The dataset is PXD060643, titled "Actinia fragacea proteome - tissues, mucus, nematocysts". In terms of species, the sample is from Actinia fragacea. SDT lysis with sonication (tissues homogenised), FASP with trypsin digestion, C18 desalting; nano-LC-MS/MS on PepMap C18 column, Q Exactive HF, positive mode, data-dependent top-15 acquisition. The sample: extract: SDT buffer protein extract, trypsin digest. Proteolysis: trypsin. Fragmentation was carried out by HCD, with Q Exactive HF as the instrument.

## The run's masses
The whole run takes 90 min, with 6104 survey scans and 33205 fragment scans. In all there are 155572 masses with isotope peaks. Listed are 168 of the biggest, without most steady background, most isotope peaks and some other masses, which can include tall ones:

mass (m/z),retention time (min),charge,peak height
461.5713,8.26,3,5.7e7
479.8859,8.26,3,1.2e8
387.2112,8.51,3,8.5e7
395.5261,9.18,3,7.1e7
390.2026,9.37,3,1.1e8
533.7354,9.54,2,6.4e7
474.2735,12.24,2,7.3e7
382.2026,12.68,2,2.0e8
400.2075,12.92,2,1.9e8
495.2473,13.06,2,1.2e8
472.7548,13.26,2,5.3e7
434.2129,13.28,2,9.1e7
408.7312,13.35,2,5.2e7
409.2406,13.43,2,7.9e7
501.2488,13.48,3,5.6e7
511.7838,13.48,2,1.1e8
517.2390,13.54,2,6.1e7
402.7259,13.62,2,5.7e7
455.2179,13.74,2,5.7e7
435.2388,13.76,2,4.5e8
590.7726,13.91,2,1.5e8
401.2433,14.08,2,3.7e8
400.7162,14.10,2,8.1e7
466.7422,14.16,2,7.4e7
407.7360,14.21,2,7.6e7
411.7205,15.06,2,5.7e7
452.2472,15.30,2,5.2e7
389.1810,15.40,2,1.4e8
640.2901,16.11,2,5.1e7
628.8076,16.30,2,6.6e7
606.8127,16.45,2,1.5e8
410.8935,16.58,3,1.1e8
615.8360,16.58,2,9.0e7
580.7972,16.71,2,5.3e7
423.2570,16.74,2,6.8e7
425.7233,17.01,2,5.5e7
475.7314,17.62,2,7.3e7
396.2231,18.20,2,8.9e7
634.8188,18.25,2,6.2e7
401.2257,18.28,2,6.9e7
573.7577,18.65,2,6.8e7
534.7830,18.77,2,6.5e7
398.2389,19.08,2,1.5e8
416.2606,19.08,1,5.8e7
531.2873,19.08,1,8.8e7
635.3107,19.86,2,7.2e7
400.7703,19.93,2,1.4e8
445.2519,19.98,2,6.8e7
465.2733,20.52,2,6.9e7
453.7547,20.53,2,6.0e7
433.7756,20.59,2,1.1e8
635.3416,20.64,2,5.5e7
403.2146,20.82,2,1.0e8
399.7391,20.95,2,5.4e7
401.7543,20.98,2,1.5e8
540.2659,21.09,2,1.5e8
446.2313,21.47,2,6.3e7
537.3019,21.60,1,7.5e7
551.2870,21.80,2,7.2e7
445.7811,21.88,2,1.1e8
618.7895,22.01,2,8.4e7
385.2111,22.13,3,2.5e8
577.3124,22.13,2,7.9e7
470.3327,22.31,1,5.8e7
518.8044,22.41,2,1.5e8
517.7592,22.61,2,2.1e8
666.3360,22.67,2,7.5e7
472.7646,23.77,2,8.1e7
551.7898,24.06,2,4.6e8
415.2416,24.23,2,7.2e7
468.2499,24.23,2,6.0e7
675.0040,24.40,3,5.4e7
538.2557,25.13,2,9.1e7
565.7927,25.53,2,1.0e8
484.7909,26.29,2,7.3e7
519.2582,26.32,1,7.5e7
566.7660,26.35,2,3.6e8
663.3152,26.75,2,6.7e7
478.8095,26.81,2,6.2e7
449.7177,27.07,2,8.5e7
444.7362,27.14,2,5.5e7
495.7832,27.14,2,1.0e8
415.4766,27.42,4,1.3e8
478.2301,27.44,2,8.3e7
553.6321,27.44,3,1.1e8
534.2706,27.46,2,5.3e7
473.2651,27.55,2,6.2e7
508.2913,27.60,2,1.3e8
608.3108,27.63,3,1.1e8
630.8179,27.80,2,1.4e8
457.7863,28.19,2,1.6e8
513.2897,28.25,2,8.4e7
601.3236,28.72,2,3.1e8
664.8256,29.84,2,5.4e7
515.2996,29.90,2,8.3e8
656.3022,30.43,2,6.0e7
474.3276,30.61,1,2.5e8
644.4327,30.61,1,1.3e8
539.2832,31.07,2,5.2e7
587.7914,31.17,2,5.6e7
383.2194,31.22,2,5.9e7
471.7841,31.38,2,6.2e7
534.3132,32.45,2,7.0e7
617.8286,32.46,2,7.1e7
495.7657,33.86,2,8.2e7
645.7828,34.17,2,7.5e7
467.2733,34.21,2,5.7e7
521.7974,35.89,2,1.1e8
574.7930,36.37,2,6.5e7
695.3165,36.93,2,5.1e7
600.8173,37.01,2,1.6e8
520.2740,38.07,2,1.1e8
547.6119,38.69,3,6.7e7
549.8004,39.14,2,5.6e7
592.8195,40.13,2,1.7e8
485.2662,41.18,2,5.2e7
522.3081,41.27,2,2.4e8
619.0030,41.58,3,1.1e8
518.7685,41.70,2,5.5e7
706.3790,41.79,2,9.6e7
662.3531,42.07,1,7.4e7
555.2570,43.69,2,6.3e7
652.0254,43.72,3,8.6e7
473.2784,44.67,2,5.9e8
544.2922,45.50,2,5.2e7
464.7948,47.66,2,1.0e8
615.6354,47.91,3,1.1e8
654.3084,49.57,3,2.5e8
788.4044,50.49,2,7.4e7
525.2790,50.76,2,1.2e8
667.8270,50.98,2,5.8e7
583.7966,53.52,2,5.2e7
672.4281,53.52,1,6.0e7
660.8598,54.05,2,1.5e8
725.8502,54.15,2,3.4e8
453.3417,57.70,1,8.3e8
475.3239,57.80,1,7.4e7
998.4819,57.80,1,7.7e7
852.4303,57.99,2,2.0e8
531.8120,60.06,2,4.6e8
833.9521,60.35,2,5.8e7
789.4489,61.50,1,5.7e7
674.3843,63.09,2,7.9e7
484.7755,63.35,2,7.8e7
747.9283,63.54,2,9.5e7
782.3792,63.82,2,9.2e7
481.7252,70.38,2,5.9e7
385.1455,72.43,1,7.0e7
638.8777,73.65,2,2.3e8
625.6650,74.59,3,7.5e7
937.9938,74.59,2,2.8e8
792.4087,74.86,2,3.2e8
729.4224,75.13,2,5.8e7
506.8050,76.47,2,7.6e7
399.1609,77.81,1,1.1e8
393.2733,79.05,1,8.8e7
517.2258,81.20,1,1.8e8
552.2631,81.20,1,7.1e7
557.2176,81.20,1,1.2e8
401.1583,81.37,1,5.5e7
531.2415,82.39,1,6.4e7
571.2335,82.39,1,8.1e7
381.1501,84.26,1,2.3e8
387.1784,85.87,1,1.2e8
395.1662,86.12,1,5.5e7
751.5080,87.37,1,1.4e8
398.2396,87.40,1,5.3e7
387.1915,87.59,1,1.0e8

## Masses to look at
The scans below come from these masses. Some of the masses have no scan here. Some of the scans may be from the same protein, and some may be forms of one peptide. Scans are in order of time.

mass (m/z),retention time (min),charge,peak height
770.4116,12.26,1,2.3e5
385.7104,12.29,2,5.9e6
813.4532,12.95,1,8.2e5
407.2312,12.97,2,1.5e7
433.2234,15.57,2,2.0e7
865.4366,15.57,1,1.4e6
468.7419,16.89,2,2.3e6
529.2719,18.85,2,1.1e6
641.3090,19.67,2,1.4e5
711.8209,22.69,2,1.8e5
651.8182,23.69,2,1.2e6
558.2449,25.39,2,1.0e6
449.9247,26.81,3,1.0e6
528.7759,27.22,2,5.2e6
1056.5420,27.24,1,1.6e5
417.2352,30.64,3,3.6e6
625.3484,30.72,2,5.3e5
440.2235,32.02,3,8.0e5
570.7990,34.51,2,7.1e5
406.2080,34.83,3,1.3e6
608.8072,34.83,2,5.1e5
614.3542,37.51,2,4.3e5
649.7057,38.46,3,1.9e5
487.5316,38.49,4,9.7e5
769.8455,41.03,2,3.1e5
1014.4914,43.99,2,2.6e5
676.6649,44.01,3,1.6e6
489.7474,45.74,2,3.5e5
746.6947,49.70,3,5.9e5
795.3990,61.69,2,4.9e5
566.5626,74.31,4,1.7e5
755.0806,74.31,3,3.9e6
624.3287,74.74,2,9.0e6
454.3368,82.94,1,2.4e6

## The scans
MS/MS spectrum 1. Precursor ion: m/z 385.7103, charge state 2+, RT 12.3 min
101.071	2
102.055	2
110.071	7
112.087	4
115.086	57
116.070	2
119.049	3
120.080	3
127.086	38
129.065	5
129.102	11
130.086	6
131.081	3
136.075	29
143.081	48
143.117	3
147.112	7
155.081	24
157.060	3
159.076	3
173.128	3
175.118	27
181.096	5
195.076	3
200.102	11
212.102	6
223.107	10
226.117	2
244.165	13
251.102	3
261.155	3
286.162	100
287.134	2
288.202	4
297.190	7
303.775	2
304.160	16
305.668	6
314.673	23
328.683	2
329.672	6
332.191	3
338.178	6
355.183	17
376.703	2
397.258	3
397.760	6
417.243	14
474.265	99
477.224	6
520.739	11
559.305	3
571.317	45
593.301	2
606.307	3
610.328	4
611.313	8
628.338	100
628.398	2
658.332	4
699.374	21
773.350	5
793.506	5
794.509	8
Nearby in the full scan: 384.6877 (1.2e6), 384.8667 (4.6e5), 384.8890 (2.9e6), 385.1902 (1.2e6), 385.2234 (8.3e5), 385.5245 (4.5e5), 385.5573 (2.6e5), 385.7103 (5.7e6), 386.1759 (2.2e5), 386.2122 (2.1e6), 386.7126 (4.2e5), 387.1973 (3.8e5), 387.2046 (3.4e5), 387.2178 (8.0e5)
Explained peaks: 175.118 y1 +R, 304.160 y2 +E, 417.243 y3 +L, 474.265 y4 +G, 571.317 y5 +P, 286.162 y5^2, 628.338 y6 +G, 314.673 y6^2, 699.374 y7 +A, 143.081 b2 +AA, 200.102 b3 +G, 287.134 y2-NH3, 610.328 y6-H2O, 611.313 y6-NH3, 305.668 y6-H2O^2, 115.086 a2, 376.703 parent-H2O^2, 101.071 int. AG-CO, 127.086 int. GP-CO, 129.065 int. AG, 155.081 int. GP, 212.102 int. GPG, 226.117 int. AGP, 102.055 imm E, 112.087 imm R-NH3
Suggested sequence: AAGPGLER
Estimated confidence: 99%

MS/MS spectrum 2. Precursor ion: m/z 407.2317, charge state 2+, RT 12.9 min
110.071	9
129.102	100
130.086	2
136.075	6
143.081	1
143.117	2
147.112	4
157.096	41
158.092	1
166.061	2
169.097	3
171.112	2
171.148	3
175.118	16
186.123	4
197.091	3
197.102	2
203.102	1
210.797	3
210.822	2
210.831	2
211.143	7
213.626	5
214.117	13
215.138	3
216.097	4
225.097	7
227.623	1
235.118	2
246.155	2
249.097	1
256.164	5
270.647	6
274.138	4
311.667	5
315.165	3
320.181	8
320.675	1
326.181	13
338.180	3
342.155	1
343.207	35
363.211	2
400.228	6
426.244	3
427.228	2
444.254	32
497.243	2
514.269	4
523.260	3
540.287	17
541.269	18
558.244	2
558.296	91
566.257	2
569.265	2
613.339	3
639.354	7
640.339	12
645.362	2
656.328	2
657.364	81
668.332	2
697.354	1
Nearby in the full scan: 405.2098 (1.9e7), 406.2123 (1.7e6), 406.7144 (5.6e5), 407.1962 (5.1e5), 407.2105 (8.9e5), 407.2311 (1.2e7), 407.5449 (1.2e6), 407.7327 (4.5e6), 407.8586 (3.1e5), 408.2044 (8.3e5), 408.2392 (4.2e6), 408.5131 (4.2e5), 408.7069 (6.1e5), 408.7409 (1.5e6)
Explained peaks: 175.118 y1 +R, 246.155 y2 +A, 343.207 y3 +P, 444.254 y4 +T, 558.296 y5 +N, 657.364 y6 +V, 157.096 b2 +GV, 256.164 b3 +V, 158.092 y1-NH3, 326.181 y3-NH3, 426.244 y4-H2O, 427.228 y4-NH3, 213.626 y4-H2O^2, 214.117 y4-NH3^2, 540.287 y5-H2O, 541.269 y5-NH3, 270.647 y5-H2O^2, 640.339 y6-NH3, 320.181 y6-H2O^2, 320.675 y6-NH3^2, 129.102 a2, 169.097 int. PA, 216.097 int. NT, 315.165 int. VNT
Suggested sequence: GVVNTPAR
Estimated confidence: 99%

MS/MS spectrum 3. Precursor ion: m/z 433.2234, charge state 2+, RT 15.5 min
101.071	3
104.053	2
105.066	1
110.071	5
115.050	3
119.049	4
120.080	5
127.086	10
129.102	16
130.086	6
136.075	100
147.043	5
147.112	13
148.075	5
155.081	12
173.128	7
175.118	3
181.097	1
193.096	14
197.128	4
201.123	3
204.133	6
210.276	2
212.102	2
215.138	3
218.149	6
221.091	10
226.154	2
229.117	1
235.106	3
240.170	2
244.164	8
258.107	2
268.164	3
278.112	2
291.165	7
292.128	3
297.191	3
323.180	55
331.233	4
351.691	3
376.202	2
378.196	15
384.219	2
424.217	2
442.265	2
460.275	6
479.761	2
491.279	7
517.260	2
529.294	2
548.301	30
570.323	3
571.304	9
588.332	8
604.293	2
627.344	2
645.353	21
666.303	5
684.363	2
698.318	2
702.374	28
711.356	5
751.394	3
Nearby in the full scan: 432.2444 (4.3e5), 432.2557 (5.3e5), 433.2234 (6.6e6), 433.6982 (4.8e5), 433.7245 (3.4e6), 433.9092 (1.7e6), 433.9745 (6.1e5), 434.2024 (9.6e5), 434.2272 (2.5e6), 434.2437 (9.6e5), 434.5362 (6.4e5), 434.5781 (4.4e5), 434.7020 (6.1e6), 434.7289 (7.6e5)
Explained peaks: 147.112 y1 +K, 204.133 y2 +G, 291.165 y3 +S, 378.196 y4 +S, 491.279 y5 +L, 548.301 y6 +G, 645.353 y7 +P, 323.180 y7^2, 702.374 y8 +G, 351.691 y8^2, 221.091 b2 +YG, 129.102 y1-H2O, 130.086 y1-NH3, 627.344 y7-H2O, 684.363 y8-H2O, 193.096 a2, 424.217 parent-H2O^2, 127.086 int. GP-CO, 155.081 int. GP, 173.128 int. LS-CO, 201.123 int. LS, 212.102 int. GPG, 268.164 int. PGL, 136.075 imm Y
Suggested sequence: YGPGLSSGK
Estimated confidence: 99%

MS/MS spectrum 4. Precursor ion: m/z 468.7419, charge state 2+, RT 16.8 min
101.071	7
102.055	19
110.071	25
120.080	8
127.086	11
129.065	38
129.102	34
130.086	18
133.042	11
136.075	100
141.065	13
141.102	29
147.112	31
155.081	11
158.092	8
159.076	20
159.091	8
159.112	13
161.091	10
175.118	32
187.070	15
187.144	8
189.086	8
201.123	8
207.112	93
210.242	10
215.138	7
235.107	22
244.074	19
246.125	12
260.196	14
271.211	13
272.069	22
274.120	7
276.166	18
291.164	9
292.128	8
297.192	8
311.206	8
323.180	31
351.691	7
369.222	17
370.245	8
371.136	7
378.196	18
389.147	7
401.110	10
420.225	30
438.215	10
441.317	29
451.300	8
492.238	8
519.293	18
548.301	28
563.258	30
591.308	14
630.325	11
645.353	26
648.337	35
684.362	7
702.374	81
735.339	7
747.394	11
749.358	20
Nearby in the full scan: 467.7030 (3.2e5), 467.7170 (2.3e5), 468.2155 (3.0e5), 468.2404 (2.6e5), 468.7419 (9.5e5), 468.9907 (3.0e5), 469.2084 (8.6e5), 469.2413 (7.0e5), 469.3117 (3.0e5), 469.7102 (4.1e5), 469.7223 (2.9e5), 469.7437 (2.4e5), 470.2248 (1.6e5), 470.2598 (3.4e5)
Against scan 3, the neutral mass is about 71.04 Da heavier. The peaks in common include that scan's y1, y3, y4, y6, y7, y7^2, y8 and y8^2. Moved by the same mass: that scan's b2 to 292.128 (b3 here).
Explained peaks: 147.112 y1 +K, 291.164 y3 +SG, 378.196 y4 +S, 548.301 y6 +GL, 645.353 y7 +P, 323.180 y7^2, 702.374 y8 +G, 351.691 y8^2, 235.107 b2 +AY, 292.128 b3 +G, 129.102 y1-H2O, 130.086 y1-NH3, 684.362 y8-H2O, 274.120 b3-H2O, 207.112 a2, 136.075 imm Y
Suggested sequence: AYGPGLSSGK
Estimated confidence: 99%

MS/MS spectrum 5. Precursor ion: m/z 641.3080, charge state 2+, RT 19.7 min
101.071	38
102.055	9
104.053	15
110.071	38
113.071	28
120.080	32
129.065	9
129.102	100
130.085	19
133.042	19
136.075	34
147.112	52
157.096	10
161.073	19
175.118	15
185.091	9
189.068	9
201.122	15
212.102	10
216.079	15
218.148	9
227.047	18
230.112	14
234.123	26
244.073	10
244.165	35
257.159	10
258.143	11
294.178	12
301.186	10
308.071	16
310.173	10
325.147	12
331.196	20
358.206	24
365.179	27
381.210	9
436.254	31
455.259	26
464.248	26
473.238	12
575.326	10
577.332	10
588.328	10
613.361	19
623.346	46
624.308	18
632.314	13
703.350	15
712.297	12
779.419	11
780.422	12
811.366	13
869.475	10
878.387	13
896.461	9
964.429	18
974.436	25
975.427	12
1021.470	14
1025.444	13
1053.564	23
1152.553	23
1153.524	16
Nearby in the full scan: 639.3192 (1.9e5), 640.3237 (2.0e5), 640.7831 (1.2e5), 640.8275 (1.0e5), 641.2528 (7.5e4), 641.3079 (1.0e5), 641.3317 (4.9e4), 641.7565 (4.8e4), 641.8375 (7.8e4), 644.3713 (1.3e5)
Explained peaks: 147.112 y1 +K, 878.387 y7, 1025.444 y8 +F, 1153.524 y9 +Q, 257.159 b2 +KQ, 129.102 y1-H2O, 130.085 y1-NH3, 258.143 y2-NH3, 101.071 imm Q, 102.055 imm E, 104.053 imm M, 120.080 imm F
Suggested sequence: KQFDEMVEQK
Estimated confidence: 75%
Competing matches: other [25%]

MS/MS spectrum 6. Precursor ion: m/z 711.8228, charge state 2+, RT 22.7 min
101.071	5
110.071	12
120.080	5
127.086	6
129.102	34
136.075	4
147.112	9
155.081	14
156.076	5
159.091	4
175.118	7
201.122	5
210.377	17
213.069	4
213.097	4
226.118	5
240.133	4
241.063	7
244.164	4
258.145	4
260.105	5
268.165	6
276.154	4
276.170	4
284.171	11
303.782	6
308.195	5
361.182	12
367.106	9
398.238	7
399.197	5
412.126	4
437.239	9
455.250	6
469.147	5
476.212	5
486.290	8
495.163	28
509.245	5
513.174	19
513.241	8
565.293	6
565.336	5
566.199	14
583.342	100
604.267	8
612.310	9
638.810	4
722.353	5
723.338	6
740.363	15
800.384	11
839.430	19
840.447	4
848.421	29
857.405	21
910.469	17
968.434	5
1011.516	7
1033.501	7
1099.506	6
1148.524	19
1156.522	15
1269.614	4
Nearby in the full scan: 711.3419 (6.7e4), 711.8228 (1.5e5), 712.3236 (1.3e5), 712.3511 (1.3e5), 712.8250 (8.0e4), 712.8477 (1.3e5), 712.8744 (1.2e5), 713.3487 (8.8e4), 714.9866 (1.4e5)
Explained peaks: 147.112 y1 +K, 284.171 y2 +H, 399.197 y3 +D, 513.241 y4 +N, 612.310 y5 +V, 740.363 y6 +Q, 839.430 y7 +V, 910.469 y8 +A, 1011.516 y9 +T, 241.063 b2 +C[Pyro-carbamidomethyl]P, 412.126 b4 +GN, 513.174 b5 +T, 129.102 y1-H2O, 722.353 y6-H2O, 723.338 y6-NH3, 495.163 b5-H2O, 566.199 b6-H2O, 213.069 a2, 398.238 int. AVQV, 101.071 imm Q, 110.071 imm H
Suggested sequence: C[Pyro-carbamidomethyl]PGNTAVQVNDHK
Estimated confidence: 75%
Competing matches: other [25%]

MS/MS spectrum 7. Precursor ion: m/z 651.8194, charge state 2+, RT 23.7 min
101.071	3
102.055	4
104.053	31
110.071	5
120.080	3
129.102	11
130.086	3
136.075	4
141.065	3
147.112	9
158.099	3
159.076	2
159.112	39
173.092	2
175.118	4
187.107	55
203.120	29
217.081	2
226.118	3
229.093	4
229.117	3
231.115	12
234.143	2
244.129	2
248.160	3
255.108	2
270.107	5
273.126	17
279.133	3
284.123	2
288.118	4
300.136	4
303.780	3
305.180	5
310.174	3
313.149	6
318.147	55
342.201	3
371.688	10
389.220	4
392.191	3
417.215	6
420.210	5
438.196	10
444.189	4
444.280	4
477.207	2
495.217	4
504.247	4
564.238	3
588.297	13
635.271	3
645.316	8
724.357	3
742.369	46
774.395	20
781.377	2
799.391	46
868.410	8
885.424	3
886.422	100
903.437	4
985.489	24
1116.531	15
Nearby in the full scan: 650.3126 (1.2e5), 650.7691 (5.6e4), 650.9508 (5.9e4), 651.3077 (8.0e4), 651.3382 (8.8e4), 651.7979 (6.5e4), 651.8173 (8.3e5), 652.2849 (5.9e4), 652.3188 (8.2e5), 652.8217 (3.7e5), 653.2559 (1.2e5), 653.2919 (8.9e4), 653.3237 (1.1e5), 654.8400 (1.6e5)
Explained peaks: 147.112 y1 +K, 234.143 y2 +S, 305.180 y3 +A, 420.210 y4 +D, 588.297 y6 +PA, 645.316 y7 +G, 742.369 y8 +P, 371.688 y8^2, 799.391 y9 +G, 886.422 y10 +S, 985.489 y11 +V, 1116.531 y12 +M, 187.107 b2 +SV, 318.147 b3 +M, 417.215 b4 +V, 504.247 b5 +S, 129.102 y1-H2O, 130.086 y1-NH3, 724.357 y8-H2O, 781.377 y9-H2O, 868.410 y10-H2O, 300.136 b3-H2O, 159.112 a2, 389.220 a4, 141.065 int. AS-H2O, 159.076 int. AS, 203.120 int. VM-CO, 226.118 int. GPA, 231.115 int. VM, 244.129 int. VSG, 284.123 int. PAD, 438.196 int. PGPAD, 104.053 imm M
Suggested sequence: SVMVSGPGPADASK
Estimated confidence: 99%

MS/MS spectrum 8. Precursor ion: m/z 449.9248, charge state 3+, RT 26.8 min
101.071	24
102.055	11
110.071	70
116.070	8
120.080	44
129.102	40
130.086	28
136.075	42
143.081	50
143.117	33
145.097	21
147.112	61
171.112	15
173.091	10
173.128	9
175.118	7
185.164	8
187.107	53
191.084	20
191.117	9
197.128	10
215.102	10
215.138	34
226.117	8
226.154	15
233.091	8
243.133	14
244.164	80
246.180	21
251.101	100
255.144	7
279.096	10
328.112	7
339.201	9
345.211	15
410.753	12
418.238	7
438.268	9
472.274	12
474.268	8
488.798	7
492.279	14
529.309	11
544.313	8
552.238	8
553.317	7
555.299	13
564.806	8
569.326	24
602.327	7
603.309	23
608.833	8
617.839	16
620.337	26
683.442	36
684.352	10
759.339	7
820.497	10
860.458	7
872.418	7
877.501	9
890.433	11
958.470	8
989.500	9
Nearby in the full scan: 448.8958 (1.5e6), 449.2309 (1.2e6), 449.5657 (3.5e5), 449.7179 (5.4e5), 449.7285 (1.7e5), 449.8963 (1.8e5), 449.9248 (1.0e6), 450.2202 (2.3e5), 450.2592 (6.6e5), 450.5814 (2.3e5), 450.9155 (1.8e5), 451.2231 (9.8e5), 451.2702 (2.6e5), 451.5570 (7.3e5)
Explained peaks: 147.112 y1 +K, 246.180 y2 +V, 173.128 y3^2 +V, 683.442 y6 +PQI, 820.497 y7 +H, 410.753 y7^2, 488.798 y9^2 +GV, 553.317 y10^2 +E, 617.839 y11^2 +E, 243.133 b2 +IE, 890.433 b8, 129.102 y1-H2O, 130.086 y1-NH3, 544.313 y10-H2O^2, 608.833 y11-H2O^2, 872.418 b8-H2O, 215.138 a2, 339.201 int. PQI, 438.268 int. PQIV, 101.071 imm Q, 102.055 imm E, 110.071 imm H
Suggested sequence: IEEGVHPQIVVK
Estimated confidence: 99%

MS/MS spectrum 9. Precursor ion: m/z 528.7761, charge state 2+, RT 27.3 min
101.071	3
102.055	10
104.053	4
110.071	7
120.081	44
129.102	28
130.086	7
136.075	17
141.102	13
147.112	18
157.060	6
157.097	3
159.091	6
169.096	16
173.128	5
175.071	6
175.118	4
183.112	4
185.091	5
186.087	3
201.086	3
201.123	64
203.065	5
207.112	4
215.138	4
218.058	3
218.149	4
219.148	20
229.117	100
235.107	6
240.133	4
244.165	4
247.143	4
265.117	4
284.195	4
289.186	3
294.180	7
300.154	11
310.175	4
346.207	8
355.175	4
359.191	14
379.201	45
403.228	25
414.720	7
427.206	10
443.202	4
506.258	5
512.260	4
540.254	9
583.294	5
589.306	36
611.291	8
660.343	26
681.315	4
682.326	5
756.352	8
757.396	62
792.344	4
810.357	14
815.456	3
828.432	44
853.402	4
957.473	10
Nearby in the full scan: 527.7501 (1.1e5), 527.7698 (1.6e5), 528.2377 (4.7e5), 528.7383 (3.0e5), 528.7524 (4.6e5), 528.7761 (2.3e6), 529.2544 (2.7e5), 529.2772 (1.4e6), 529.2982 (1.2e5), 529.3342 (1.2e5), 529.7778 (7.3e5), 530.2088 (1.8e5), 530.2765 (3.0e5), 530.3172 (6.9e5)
Explained peaks: 147.112 y1 +K, 218.149 y2 +A, 289.186 y3 +A, 346.207 y4 +G, 403.228 y5 +G, 589.306 y6 +W, 660.343 y7 +A, 757.396 y8 +P, 379.201 y8^2, 828.432 y9 +A, 414.720 y9^2, 957.473 y10 +E, 229.117 b2 +VE, 300.154 b3 +A, 129.102 y1-H2O, 130.086 y1-NH3, 201.123 a2, 141.102 int. AP-CO, 169.096 int. AP, 186.087 int. GGA, 201.086 int. EA, 240.133 int. APA, 355.175 int. PAW, 540.254 int. PAWGGA, 102.055 imm E, 159.091 imm W
Suggested sequence: VEAPAWGGAAK
Estimated confidence: 99%

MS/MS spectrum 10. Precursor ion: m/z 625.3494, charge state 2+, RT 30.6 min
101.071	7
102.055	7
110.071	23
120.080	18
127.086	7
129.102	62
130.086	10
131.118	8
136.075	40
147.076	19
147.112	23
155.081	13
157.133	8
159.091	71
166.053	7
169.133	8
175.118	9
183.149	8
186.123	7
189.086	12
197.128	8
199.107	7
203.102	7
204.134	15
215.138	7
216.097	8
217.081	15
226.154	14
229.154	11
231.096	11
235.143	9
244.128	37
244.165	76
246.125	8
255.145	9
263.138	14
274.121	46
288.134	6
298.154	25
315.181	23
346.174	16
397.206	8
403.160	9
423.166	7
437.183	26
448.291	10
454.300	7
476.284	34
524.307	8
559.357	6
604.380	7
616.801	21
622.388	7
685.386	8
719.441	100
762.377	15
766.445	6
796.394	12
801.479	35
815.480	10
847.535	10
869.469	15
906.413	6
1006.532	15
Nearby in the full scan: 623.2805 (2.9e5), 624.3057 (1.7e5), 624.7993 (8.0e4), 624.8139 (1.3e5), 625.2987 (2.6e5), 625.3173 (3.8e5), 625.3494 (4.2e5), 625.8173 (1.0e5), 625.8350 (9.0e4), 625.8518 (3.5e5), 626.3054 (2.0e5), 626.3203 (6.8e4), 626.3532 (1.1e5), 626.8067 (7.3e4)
Explained peaks: 147.112 y1 +K, 244.165 y2 +P, 454.300 y4 +PI, 622.388 y6 +PA, 719.441 y7 +P, 847.535 y8 +K, 217.081 b2 +SE, 403.160 b3 +W, 796.394 b7, 1006.532 b9 +PI, 129.102 y1-H2O, 130.086 y1-NH3, 226.154 y2-H2O, 189.086 a2, 476.284 int. PPAPI, 102.055 imm E, 159.091 imm W
Suggested sequence: SEWKPPAPIPK
Estimated confidence: 99%

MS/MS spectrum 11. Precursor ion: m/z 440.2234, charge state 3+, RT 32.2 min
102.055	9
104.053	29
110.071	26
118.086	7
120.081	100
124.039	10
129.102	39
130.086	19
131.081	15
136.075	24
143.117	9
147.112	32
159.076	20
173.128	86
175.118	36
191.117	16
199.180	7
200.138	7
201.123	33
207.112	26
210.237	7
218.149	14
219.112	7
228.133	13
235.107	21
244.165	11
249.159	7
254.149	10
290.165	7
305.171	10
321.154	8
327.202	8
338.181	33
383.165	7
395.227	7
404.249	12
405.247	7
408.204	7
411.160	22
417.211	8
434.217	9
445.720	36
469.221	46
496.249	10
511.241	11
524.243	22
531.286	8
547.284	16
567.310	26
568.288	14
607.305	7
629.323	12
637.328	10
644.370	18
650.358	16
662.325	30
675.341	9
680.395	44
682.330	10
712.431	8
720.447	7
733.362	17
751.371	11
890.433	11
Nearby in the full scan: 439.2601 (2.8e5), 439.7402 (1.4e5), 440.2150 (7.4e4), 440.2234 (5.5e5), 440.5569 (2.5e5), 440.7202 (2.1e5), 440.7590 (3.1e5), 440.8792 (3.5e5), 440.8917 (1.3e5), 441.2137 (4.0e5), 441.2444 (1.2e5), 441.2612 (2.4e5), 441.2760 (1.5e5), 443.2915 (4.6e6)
Explained peaks: 175.118 y1 +R, 338.181 y2 +Y, 469.221 y3 +M, 568.288 y4 +V, 682.330 y5 +N, 411.160 b4, 524.243 b5 +I, 637.328 b6 +I, 751.371 b7 +N, 321.154 y2-NH3, 607.305 y10-H2O^2, 733.362 b7-H2O, 417.211 b8-NH3^2, 383.165 a4, 496.249 a5, 434.217 parent-H2O^3, 327.202 int. INV, 102.055 imm E, 104.053 imm M, 110.071 imm H, 136.075 imm Y
Suggested sequence: SGEHIINVMYR
Estimated confidence: 99%

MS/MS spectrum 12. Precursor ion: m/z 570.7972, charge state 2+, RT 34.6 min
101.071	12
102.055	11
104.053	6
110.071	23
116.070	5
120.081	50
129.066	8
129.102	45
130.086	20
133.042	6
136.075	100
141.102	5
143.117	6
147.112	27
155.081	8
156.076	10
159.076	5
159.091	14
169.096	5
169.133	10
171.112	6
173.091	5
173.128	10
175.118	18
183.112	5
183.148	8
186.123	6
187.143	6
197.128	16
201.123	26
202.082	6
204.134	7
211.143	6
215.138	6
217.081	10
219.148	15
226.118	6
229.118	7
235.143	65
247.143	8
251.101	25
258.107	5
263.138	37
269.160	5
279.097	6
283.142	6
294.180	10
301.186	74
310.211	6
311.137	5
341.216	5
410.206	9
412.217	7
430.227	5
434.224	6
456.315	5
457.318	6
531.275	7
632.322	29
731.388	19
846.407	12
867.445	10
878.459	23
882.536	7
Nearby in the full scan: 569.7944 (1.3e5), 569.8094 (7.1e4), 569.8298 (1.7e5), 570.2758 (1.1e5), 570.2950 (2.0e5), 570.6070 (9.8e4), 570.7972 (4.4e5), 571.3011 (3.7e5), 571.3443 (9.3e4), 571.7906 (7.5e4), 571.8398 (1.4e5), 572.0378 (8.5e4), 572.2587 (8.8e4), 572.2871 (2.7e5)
Explained peaks: 147.112 y1 +K, 204.134 y2 +G, 301.186 y3 +P, 430.227 y4 +E, 531.275 y5 +T, 632.322 y6 +T, 731.388 y7 +V, 878.459 y8 +F, 263.138 b2 +VY, 410.206 b3 +F, 129.102 y1-H2O, 130.086 y1-NH3, 186.123 y2-H2O, 412.217 y4-H2O, 235.143 a2, 155.081 int. PG, 173.128 int. VT-CO, 183.112 int. VT-H2O, 201.123 int. VT, 219.148 int. FV-CO, 247.143 int. FV, 283.142 int. YF-CO, 311.137 int. YF, 102.055 imm E, 120.081 imm F, 136.075 imm Y
Suggested sequence: VYFVTTEPGK
Estimated confidence: 99%

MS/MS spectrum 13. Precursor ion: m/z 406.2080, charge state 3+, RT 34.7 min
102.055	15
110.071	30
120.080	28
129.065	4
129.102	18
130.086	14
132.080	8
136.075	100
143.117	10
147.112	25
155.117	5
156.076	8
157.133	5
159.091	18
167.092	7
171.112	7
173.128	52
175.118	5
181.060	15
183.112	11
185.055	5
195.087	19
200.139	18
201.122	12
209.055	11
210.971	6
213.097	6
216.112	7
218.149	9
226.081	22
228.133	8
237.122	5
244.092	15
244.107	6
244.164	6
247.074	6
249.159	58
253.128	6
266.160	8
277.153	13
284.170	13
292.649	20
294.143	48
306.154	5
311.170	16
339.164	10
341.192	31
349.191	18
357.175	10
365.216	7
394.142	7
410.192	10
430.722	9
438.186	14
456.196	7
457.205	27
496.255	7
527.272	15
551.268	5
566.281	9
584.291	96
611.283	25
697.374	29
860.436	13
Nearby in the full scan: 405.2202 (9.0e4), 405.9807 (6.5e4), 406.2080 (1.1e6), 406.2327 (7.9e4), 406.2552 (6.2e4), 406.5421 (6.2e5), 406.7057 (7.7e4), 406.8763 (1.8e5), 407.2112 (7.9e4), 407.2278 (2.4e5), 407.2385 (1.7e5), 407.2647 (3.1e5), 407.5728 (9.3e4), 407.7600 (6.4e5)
Explained peaks: 147.112 y1 +K, 284.170 y2 +H, 341.192 y3 +G, 527.272 y4 +W, 584.291 y5 +G, 292.649 y5^2, 697.374 y6 +I, 349.191 y6^2, 860.436 y7 +Y, 430.722 y7^2, 244.092 b2 +EN, 357.175 b3 +I, 129.102 y1-H2O, 130.086 y1-NH3, 266.160 y2-H2O, 226.081 b2-H2O, 339.164 b3-H2O, 102.055 a1, 143.117 int. IG-CO, 167.092 int. GH-CO, 171.112 int. IG, 195.087 int. GH, 200.139 int. NI-CO, 216.112 int. GW-CO, 228.133 int. NI, 244.107 int. GW, 249.159 int. IY-CO, 277.153 int. IY, 438.186 int. GWGH, 110.071 imm H, 136.075 imm Y, 159.091 imm W
Suggested sequence: ENIYIGWGHK
Estimated confidence: 99%

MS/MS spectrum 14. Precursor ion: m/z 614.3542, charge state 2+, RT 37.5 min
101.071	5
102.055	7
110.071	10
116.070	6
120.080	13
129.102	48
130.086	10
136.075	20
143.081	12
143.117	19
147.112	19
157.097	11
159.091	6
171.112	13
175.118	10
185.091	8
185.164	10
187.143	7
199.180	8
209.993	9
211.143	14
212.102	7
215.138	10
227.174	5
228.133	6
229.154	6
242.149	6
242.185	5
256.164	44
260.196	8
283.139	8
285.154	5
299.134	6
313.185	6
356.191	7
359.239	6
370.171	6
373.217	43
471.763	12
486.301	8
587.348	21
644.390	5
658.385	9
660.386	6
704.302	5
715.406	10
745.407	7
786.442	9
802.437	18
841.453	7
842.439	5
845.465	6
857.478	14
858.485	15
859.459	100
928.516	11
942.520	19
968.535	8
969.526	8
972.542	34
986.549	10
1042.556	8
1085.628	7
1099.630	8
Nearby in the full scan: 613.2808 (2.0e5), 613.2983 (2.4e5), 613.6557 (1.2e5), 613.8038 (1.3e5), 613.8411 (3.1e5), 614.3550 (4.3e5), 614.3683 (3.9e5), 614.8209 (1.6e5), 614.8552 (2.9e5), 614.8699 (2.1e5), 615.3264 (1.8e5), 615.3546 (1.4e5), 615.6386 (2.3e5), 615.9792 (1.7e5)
Explained peaks: 175.118 y1 +R, 373.217 y3 +PT, 486.301 y4 +I, 587.348 y5 +T, 715.406 y6 +Q, 802.437 y7 +S, 859.459 y8 +G, 972.542 y9 +L, 1085.628 y10 +L, 143.081 b2 +AA, 256.164 b3 +L, 356.191 y3-NH3, 841.453 y8-H2O, 842.439 y8-NH3, 101.071 imm Q
Suggested sequence: AALLGSQTIPTR
Estimated confidence: 99%

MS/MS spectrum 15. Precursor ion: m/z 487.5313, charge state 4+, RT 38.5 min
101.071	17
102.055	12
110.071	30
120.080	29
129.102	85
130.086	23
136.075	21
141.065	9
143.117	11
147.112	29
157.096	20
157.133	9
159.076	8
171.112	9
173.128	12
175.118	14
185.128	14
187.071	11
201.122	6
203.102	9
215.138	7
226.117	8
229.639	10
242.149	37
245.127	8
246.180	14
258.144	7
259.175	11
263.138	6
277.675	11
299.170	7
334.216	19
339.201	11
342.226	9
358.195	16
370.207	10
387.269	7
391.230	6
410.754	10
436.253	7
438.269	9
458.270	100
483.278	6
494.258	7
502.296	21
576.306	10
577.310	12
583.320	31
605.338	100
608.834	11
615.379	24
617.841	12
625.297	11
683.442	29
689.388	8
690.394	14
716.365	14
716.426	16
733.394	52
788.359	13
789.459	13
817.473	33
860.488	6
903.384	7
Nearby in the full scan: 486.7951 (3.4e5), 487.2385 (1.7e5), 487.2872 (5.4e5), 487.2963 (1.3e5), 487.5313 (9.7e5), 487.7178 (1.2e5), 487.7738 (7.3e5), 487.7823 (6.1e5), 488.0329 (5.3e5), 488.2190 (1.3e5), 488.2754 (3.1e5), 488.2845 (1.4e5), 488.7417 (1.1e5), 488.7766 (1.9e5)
Against scan 8, the neutral mass is about 599.34 Da heavier. Recurring here: scan 8's y1, y2, y3^2, y6, y7^2 and y11^2.
Explained peaks: 147.112 y1 +K, 246.180 y2 +V, 173.128 y3^2 +V, 683.442 y6 +PQI, 342.226 y6^2, 410.754 y7^2 +H, 617.841 y11^2, 860.488 y15^2, 129.102 y1-H2O, 130.086 y1-NH3, 608.834 y11-H2O^2, 339.201 b3-NH3, 436.253 b4-NH3, 583.320 b5-NH3, 101.071 a1, 483.278 parent-NH3^4, 438.269 int. PQIV, 102.055 imm E, 110.071 imm H, 120.080 imm F
Suggested sequence: QVKPFIEEGVHPQIVVK
Estimated confidence: 90%

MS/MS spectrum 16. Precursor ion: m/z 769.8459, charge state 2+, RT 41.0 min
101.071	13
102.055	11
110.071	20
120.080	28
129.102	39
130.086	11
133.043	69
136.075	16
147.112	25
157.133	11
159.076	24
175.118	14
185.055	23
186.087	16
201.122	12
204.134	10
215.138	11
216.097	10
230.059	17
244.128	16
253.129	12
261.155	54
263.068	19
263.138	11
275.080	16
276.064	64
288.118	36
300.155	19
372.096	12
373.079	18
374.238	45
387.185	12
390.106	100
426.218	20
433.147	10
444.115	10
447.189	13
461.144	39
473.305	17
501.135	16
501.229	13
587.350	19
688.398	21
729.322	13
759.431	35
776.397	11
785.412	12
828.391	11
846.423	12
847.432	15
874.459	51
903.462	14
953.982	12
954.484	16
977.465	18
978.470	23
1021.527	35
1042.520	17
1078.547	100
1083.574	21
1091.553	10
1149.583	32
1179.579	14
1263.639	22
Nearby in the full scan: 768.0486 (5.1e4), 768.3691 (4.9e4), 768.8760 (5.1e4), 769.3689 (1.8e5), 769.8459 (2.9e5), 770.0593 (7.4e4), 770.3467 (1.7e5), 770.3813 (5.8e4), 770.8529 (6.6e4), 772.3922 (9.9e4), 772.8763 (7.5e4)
Explained peaks: 147.112 y1 +K, 261.155 y2 +N, 374.238 y3 +L, 473.305 y4 +V, 587.350 y5 +N, 688.398 y6 +T, 759.431 y7 +A, 874.459 y8 +D, 1021.527 y9 +F, 1078.547 y10 +G, 1149.583 y11 +A, 276.064 b2 +C[Carbamidomethyl]D, 390.106 b3 +N, 461.144 b4 +A, 129.102 y1-H2O, 130.086 y1-NH3, 244.128 y2-NH3, 372.096 b3-H2O, 373.079 b3-NH3, 444.115 b4-NH3, 501.135 b5-NH3, 133.043 a1, 433.147 a4, 186.087 int. NA, 216.097 int. TN, 288.118 int. DAT, 120.080 imm F
Suggested sequence: C[Carbamidomethyl]DNAGFDATNVLNK
Estimated confidence: 99%

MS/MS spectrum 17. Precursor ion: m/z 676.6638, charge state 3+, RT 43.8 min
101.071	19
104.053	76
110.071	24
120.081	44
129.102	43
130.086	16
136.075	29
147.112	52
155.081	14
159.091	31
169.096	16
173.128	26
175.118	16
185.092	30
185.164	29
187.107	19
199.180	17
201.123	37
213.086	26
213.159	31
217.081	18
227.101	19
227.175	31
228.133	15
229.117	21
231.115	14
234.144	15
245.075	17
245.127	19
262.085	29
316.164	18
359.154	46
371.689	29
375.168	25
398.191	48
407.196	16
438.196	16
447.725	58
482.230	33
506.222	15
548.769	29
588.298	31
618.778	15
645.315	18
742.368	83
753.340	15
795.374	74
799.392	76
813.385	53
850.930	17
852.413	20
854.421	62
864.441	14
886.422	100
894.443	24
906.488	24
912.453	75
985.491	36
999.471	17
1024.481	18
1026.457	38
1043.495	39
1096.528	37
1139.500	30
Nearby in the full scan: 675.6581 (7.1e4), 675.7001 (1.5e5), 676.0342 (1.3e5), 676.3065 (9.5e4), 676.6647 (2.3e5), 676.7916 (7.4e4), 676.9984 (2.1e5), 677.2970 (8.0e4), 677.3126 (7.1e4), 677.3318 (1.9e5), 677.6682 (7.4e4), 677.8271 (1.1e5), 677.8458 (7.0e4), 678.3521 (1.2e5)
Against scan 7, the neutral mass is about 725.35 Da heavier. Recurring here: that scan's y2, y6, y7, y8, y8^2, y9, y10 and y11. Shifted by that mass: that scan's b2 to 912.453 (b9 here), b3 to 1043.495 (b10 here).
Explained peaks: 147.112 y1 +K, 234.144 y2 +S, 588.298 y6, 645.315 y7 +G, 742.368 y8 +P, 371.689 y8^2, 799.392 y9 +G, 886.422 y10 +S, 985.491 y11 +V, 482.230 b5, 813.385 b8 +PFS, 407.196 b8^2, 912.453 b9 +V, 1043.495 b10 +M, 129.102 y1-H2O, 130.086 y1-NH3, 795.374 b8-H2O, 398.191 b8-H2O^2, 894.443 b9-H2O, 447.725 b9-H2O^2, 155.081 int. GP, 169.096 int. PA, 173.128 int. VT-CO, 185.092 int. SP, 187.107 int. SV, 201.123 int. VT, 231.115 int. VM, 245.127 int. PF, 375.168 int. MVSG, 438.196 int. PGPAD, 104.053 imm M, 110.071 imm H, 120.081 imm F
Suggested sequence: HVTGSPFSVMVSGPGPADASK
Estimated confidence: 99%

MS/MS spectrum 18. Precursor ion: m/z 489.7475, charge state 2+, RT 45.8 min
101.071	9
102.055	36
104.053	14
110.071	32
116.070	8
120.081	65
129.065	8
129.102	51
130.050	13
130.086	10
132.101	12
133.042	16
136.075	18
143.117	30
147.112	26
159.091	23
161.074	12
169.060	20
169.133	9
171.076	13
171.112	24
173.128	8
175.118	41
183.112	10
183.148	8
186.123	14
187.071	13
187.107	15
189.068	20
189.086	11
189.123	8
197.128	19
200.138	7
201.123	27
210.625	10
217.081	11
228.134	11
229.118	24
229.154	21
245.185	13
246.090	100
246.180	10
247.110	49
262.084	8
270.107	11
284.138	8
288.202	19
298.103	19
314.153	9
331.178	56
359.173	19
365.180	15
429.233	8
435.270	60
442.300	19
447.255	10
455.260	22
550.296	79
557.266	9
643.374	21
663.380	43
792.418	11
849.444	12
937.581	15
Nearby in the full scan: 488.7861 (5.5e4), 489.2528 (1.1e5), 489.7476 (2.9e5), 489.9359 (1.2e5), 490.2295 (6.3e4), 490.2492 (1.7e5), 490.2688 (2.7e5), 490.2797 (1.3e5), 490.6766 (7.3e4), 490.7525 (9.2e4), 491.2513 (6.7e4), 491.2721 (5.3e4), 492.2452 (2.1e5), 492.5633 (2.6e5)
Explained peaks: 175.118 y1 +R, 288.202 y2 +I, 435.270 y3 +F, 550.296 y4 +D, 663.380 y5 +L, 792.418 y6 +E, 849.444 y7 +G, 187.071 b2 +EG, 169.060 b2-H2O, 298.103 b3-H2O, 102.055 a1, 120.081 imm F
Suggested sequence: EGELDFIR
Estimated confidence: 99%

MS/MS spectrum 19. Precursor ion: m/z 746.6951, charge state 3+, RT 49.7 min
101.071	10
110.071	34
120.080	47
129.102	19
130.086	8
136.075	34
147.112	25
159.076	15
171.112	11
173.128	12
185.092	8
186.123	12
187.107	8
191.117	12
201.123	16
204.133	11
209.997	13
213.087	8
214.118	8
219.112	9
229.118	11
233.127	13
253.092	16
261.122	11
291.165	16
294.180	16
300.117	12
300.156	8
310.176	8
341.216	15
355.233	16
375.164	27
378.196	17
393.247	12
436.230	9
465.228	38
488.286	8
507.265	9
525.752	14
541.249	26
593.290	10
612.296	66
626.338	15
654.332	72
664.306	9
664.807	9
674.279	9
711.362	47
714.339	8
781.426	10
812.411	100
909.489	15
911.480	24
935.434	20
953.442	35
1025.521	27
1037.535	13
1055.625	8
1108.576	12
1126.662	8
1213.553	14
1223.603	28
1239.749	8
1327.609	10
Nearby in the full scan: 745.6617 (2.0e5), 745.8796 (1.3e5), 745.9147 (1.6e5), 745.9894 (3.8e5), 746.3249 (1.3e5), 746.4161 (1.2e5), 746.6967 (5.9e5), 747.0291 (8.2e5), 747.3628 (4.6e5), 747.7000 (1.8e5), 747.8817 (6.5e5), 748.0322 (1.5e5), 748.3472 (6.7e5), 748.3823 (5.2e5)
Explained peaks: 147.112 y1 +K, 204.133 y2 +G, 291.165 y3 +S, 378.196 y4 +S, 465.228 y5 +S, 612.296 y6 +F, 711.362 y7 +V, 812.411 y8 +T, 911.480 y9 +V, 1025.521 y10 +N, 219.112 b2 +FA, 541.249 b5 +GQH, 654.332 b6 +I, 953.442 b9 +PDS, 525.752 b10^2 +P, 1213.553 b11 +Y, 1327.609 b12 +N, 664.306 b12^2, 129.102 y1-H2O, 130.086 y1-NH3, 186.123 y2-H2O, 187.107 y2-NH3, 935.434 b9-H2O, 191.117 a2, 626.338 a6, 173.128 int. VT-CO, 185.092 int. SP, 201.123 int. VT, 213.087 int. PD, 214.118 int. NV, 233.127 int. PY-CO, 261.122 int. PY, 300.117 int. PDS, 375.164 int. PYN, 436.230 int. GQHI, 674.279 int. PDSPYN, 101.071 imm Q, 110.071 imm H, 120.080 imm F, 136.075 imm Y, 664.807 b12^2 13C
Suggested sequence: FAGQHIPDSPYNVTVFSSSGK
Estimated confidence: 99%

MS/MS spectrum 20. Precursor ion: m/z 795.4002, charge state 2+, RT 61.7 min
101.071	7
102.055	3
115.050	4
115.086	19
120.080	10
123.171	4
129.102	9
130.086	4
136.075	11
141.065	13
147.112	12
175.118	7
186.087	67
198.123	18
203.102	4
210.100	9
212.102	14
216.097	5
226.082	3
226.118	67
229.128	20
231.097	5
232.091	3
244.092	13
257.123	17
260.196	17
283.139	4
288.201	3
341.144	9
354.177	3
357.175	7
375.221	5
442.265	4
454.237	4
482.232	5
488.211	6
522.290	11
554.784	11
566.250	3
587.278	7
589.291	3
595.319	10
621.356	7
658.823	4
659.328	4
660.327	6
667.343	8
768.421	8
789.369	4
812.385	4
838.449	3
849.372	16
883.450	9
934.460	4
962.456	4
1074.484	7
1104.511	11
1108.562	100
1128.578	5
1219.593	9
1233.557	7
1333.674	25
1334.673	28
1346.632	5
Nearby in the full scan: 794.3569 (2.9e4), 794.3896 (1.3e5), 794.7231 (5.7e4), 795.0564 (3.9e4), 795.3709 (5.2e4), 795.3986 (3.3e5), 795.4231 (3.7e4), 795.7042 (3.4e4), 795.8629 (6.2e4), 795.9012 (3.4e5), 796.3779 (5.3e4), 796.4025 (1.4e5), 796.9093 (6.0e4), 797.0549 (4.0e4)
Explained peaks: 147.112 y1 +K, 260.196 y2 +L, 375.221 y3 +D, 522.290 y4 +F, 621.356 y5 +V, 768.421 y6 +F, 883.450 y7 +D, 1108.562 y9 +PQ, 554.784 y9^2, 1333.674 y11 +PQ, 667.343 y11^2, 115.050 b2 +GG, 186.087 b3 +A, 257.123 b4 +A, 354.177 b5 +P, 482.232 b6 +Q, 129.102 y1-H2O, 130.086 y1-NH3, 1219.593 y10-NH3, 658.823 y11-NH3^2, 229.128 a4, 454.237 a6, 198.123 int. PQ-CO, 216.097 int. QD-CO, 226.118 int. PQ, 244.092 int. QD, 341.144 int. PQD, 488.211 int. PQDF, 566.250 int. PQPQD, 587.278 int. PQDFV, 101.071 imm Q, 120.080 imm F, 659.328 y11-NH3^2 13C, 1334.673 y11 13C
Suggested sequence: GGAAPQPQDFVFDLK
Estimated confidence: 99%

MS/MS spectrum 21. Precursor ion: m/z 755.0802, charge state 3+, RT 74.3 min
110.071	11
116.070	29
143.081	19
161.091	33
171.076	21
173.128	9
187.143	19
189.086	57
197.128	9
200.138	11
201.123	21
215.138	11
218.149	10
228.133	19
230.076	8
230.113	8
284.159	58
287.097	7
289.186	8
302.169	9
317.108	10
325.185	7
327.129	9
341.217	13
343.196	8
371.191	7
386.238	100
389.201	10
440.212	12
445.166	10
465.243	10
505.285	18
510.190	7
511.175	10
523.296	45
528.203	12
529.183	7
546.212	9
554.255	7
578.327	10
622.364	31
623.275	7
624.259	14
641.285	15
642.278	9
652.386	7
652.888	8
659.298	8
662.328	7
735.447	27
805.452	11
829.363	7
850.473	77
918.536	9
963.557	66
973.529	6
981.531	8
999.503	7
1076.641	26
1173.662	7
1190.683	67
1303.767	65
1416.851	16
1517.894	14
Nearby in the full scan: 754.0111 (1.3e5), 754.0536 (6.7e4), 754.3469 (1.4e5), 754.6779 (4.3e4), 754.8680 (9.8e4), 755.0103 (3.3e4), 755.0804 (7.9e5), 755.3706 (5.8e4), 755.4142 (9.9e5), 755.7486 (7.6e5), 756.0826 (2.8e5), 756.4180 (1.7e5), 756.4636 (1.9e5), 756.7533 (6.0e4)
Explained peaks: 218.149 y2 +AK, 289.186 y3 +A, 386.238 y4 +P, 523.296 y5 +H, 622.364 y6 +V, 735.447 y7 +I, 850.473 y8 +D, 963.557 y9 +L, 1076.641 y10 +L, 1190.683 y11 +N, 1303.767 y12 +I, 652.386 y12^2, 1416.851 y13 +I, 1517.894 y14 +T, 981.531 y19^2, 189.086 b2 +ST, 302.169 b3 +I, 389.201 b4 +S, 200.138 y2-H2O, 201.123 y2-NH3, 1173.662 y11-NH3, 171.076 b2-H2O, 284.159 b3-H2O, 371.191 b4-H2O, 829.363 b9-H2O, 161.091 a2, 143.081 int. AA, 187.143 int. TI-CO, 197.128 int. TI-H2O, 215.138 int. TI, 228.133 int. IN, 230.076 int. ND, 230.113 int. GAT, 287.097 int. NDG, 317.108 int. SND, 341.217 int. IIN, 343.196 int. GATI, 465.243 int. DIVH, 110.071 imm H, 652.888 y12^2 13C
Suggested sequence: STISNDGATIINLLDIVHPAAK
Estimated confidence: 99%

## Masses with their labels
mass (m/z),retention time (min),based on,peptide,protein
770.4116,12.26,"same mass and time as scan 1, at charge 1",AAGPGLER,Filamin-A-like (A0A6P8IWE9)
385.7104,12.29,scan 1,AAGPGLER,Filamin-A-like (A0A6P8IWE9)
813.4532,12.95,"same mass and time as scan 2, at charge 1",GVVNTPAR,Filamin-A-like (A0A6P8IWE9)
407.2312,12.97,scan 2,GVVNTPAR,Filamin-A-like (A0A6P8IWE9)
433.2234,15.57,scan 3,YGPGLSSGK,Filamin-A-like (A0A6P8IWE9)
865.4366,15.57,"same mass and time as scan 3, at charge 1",YGPGLSSGK,Filamin-A-like (A0A6P8IWE9)
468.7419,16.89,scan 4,AYGPGLSSGK,Filamin-A-like (A0A6P8IWE9)
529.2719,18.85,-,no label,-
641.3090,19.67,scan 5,KQFDEMVEQK (uncertain),"Eukaryotic translation initiation factor 3 subunit A (A0A6P8H2E0), if the peptide is right"
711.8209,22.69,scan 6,C[Pyro-carbamidomethyl]PGNTAVQVNDHK (uncertain),"Major vault protein (A0A6P8HEW9), if the peptide is right"
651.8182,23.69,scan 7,SVMVSGPGPADASK,Filamin-A-like (A0A6P8IWE9)
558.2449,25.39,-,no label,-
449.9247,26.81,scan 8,IEEGVHPQIVVK,T-complex protein 1 subunit eta (A0A6P8IK41)
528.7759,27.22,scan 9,VEAPAWGGAAK,Filamin-A-like (A0A6P8IWE9)
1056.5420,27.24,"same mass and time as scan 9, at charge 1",VEAPAWGGAAK,Filamin-A-like (A0A6P8IWE9)
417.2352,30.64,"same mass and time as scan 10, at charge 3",SEWKPPAPIPK,Radial spoke head protein 4 homolog A-like (A0A6P8J0G5)
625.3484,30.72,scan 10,SEWKPPAPIPK,Radial spoke head protein 4 homolog A-like (A0A6P8J0G5)
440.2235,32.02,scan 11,SGEHIINVMYR,Filamin-A-like (A0A6P8IWE9)
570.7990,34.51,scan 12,VYFVTTEPGK,Radial spoke head protein 4 homolog A-like (A0A6P8J0G5)
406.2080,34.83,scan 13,ENIYIGWGHK,Radial spoke head protein 4 homolog A-like (A0A6P8J0G5)
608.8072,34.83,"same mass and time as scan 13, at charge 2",ENIYIGWGHK,Radial spoke head protein 4 homolog A-like (A0A6P8J0G5)
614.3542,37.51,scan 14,AALLGSQTIPTR,Eukaryotic translation initiation factor 3 subunit A (A0A6P8H2E0)
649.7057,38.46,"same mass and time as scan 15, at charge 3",QVKPFIEEGVHPQIVVK,T-complex protein 1 subunit eta (A0A6P8IK41)
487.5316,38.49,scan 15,QVKPFIEEGVHPQIVVK,T-complex protein 1 subunit eta (A0A6P8IK41)
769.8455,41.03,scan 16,C[Carbamidomethyl]DNAGFDATNVLNK,T-complex protein 1 subunit eta (A0A6P8IK41)
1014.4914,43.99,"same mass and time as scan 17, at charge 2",HVTGSPFSVMVSGPGPADASK,Filamin-A-like (A0A6P8IWE9)
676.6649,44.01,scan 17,HVTGSPFSVMVSGPGPADASK,Filamin-A-like (A0A6P8IWE9)
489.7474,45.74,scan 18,EGELDFIR,Major vault protein (A0A6P8HEW9)
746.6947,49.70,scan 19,FAGQHIPDSPYNVTVFSSSGK,Filamin-A-like (A0A6P8IWE9)
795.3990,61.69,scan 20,GGAAPQPQDFVFDLK,Filamin-A-like (A0A6P8IWE9)
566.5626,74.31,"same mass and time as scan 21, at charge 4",STISNDGATIINLLDIVHPAAK,T-complex protein 1 subunit eta (A0A6P8IK41)
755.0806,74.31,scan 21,STISNDGATIINLLDIVHPAAK,T-complex protein 1 subunit eta (A0A6P8IK41)
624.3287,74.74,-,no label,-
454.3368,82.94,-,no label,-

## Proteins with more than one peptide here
- Scans 1, 2, 3, 4, 7, 9, 11, 17, 19 and 20: 10 peptides of Filamin-A-like (LOC116305872, A0A6P8IWE9, Actinia tenebrosa). These scans cover residues 2317-2337, 2348-2355, 2457-2471, 2511-2521, 2534-2544, 2547-2554, 2737-2746 and 2805-2825 of its 2923 residues.
- Scans 8, 15, 16 and 21: 4 peptides of T-complex protein 1 subunit eta (LOC116302200, A0A6P8IK41, Actinia tenebrosa). These scans cover residues 55-76, 106-122 and 449-462 of its 546 residues.
- Scans 10, 12 and 13: 3 peptides of Radial spoke head protein 4 homolog A-like (LOC116306971, A0A6P8J0G5, Actinia tenebrosa). These scans cover residues 205-215, 226-235 and 439-448 of its 510 residues.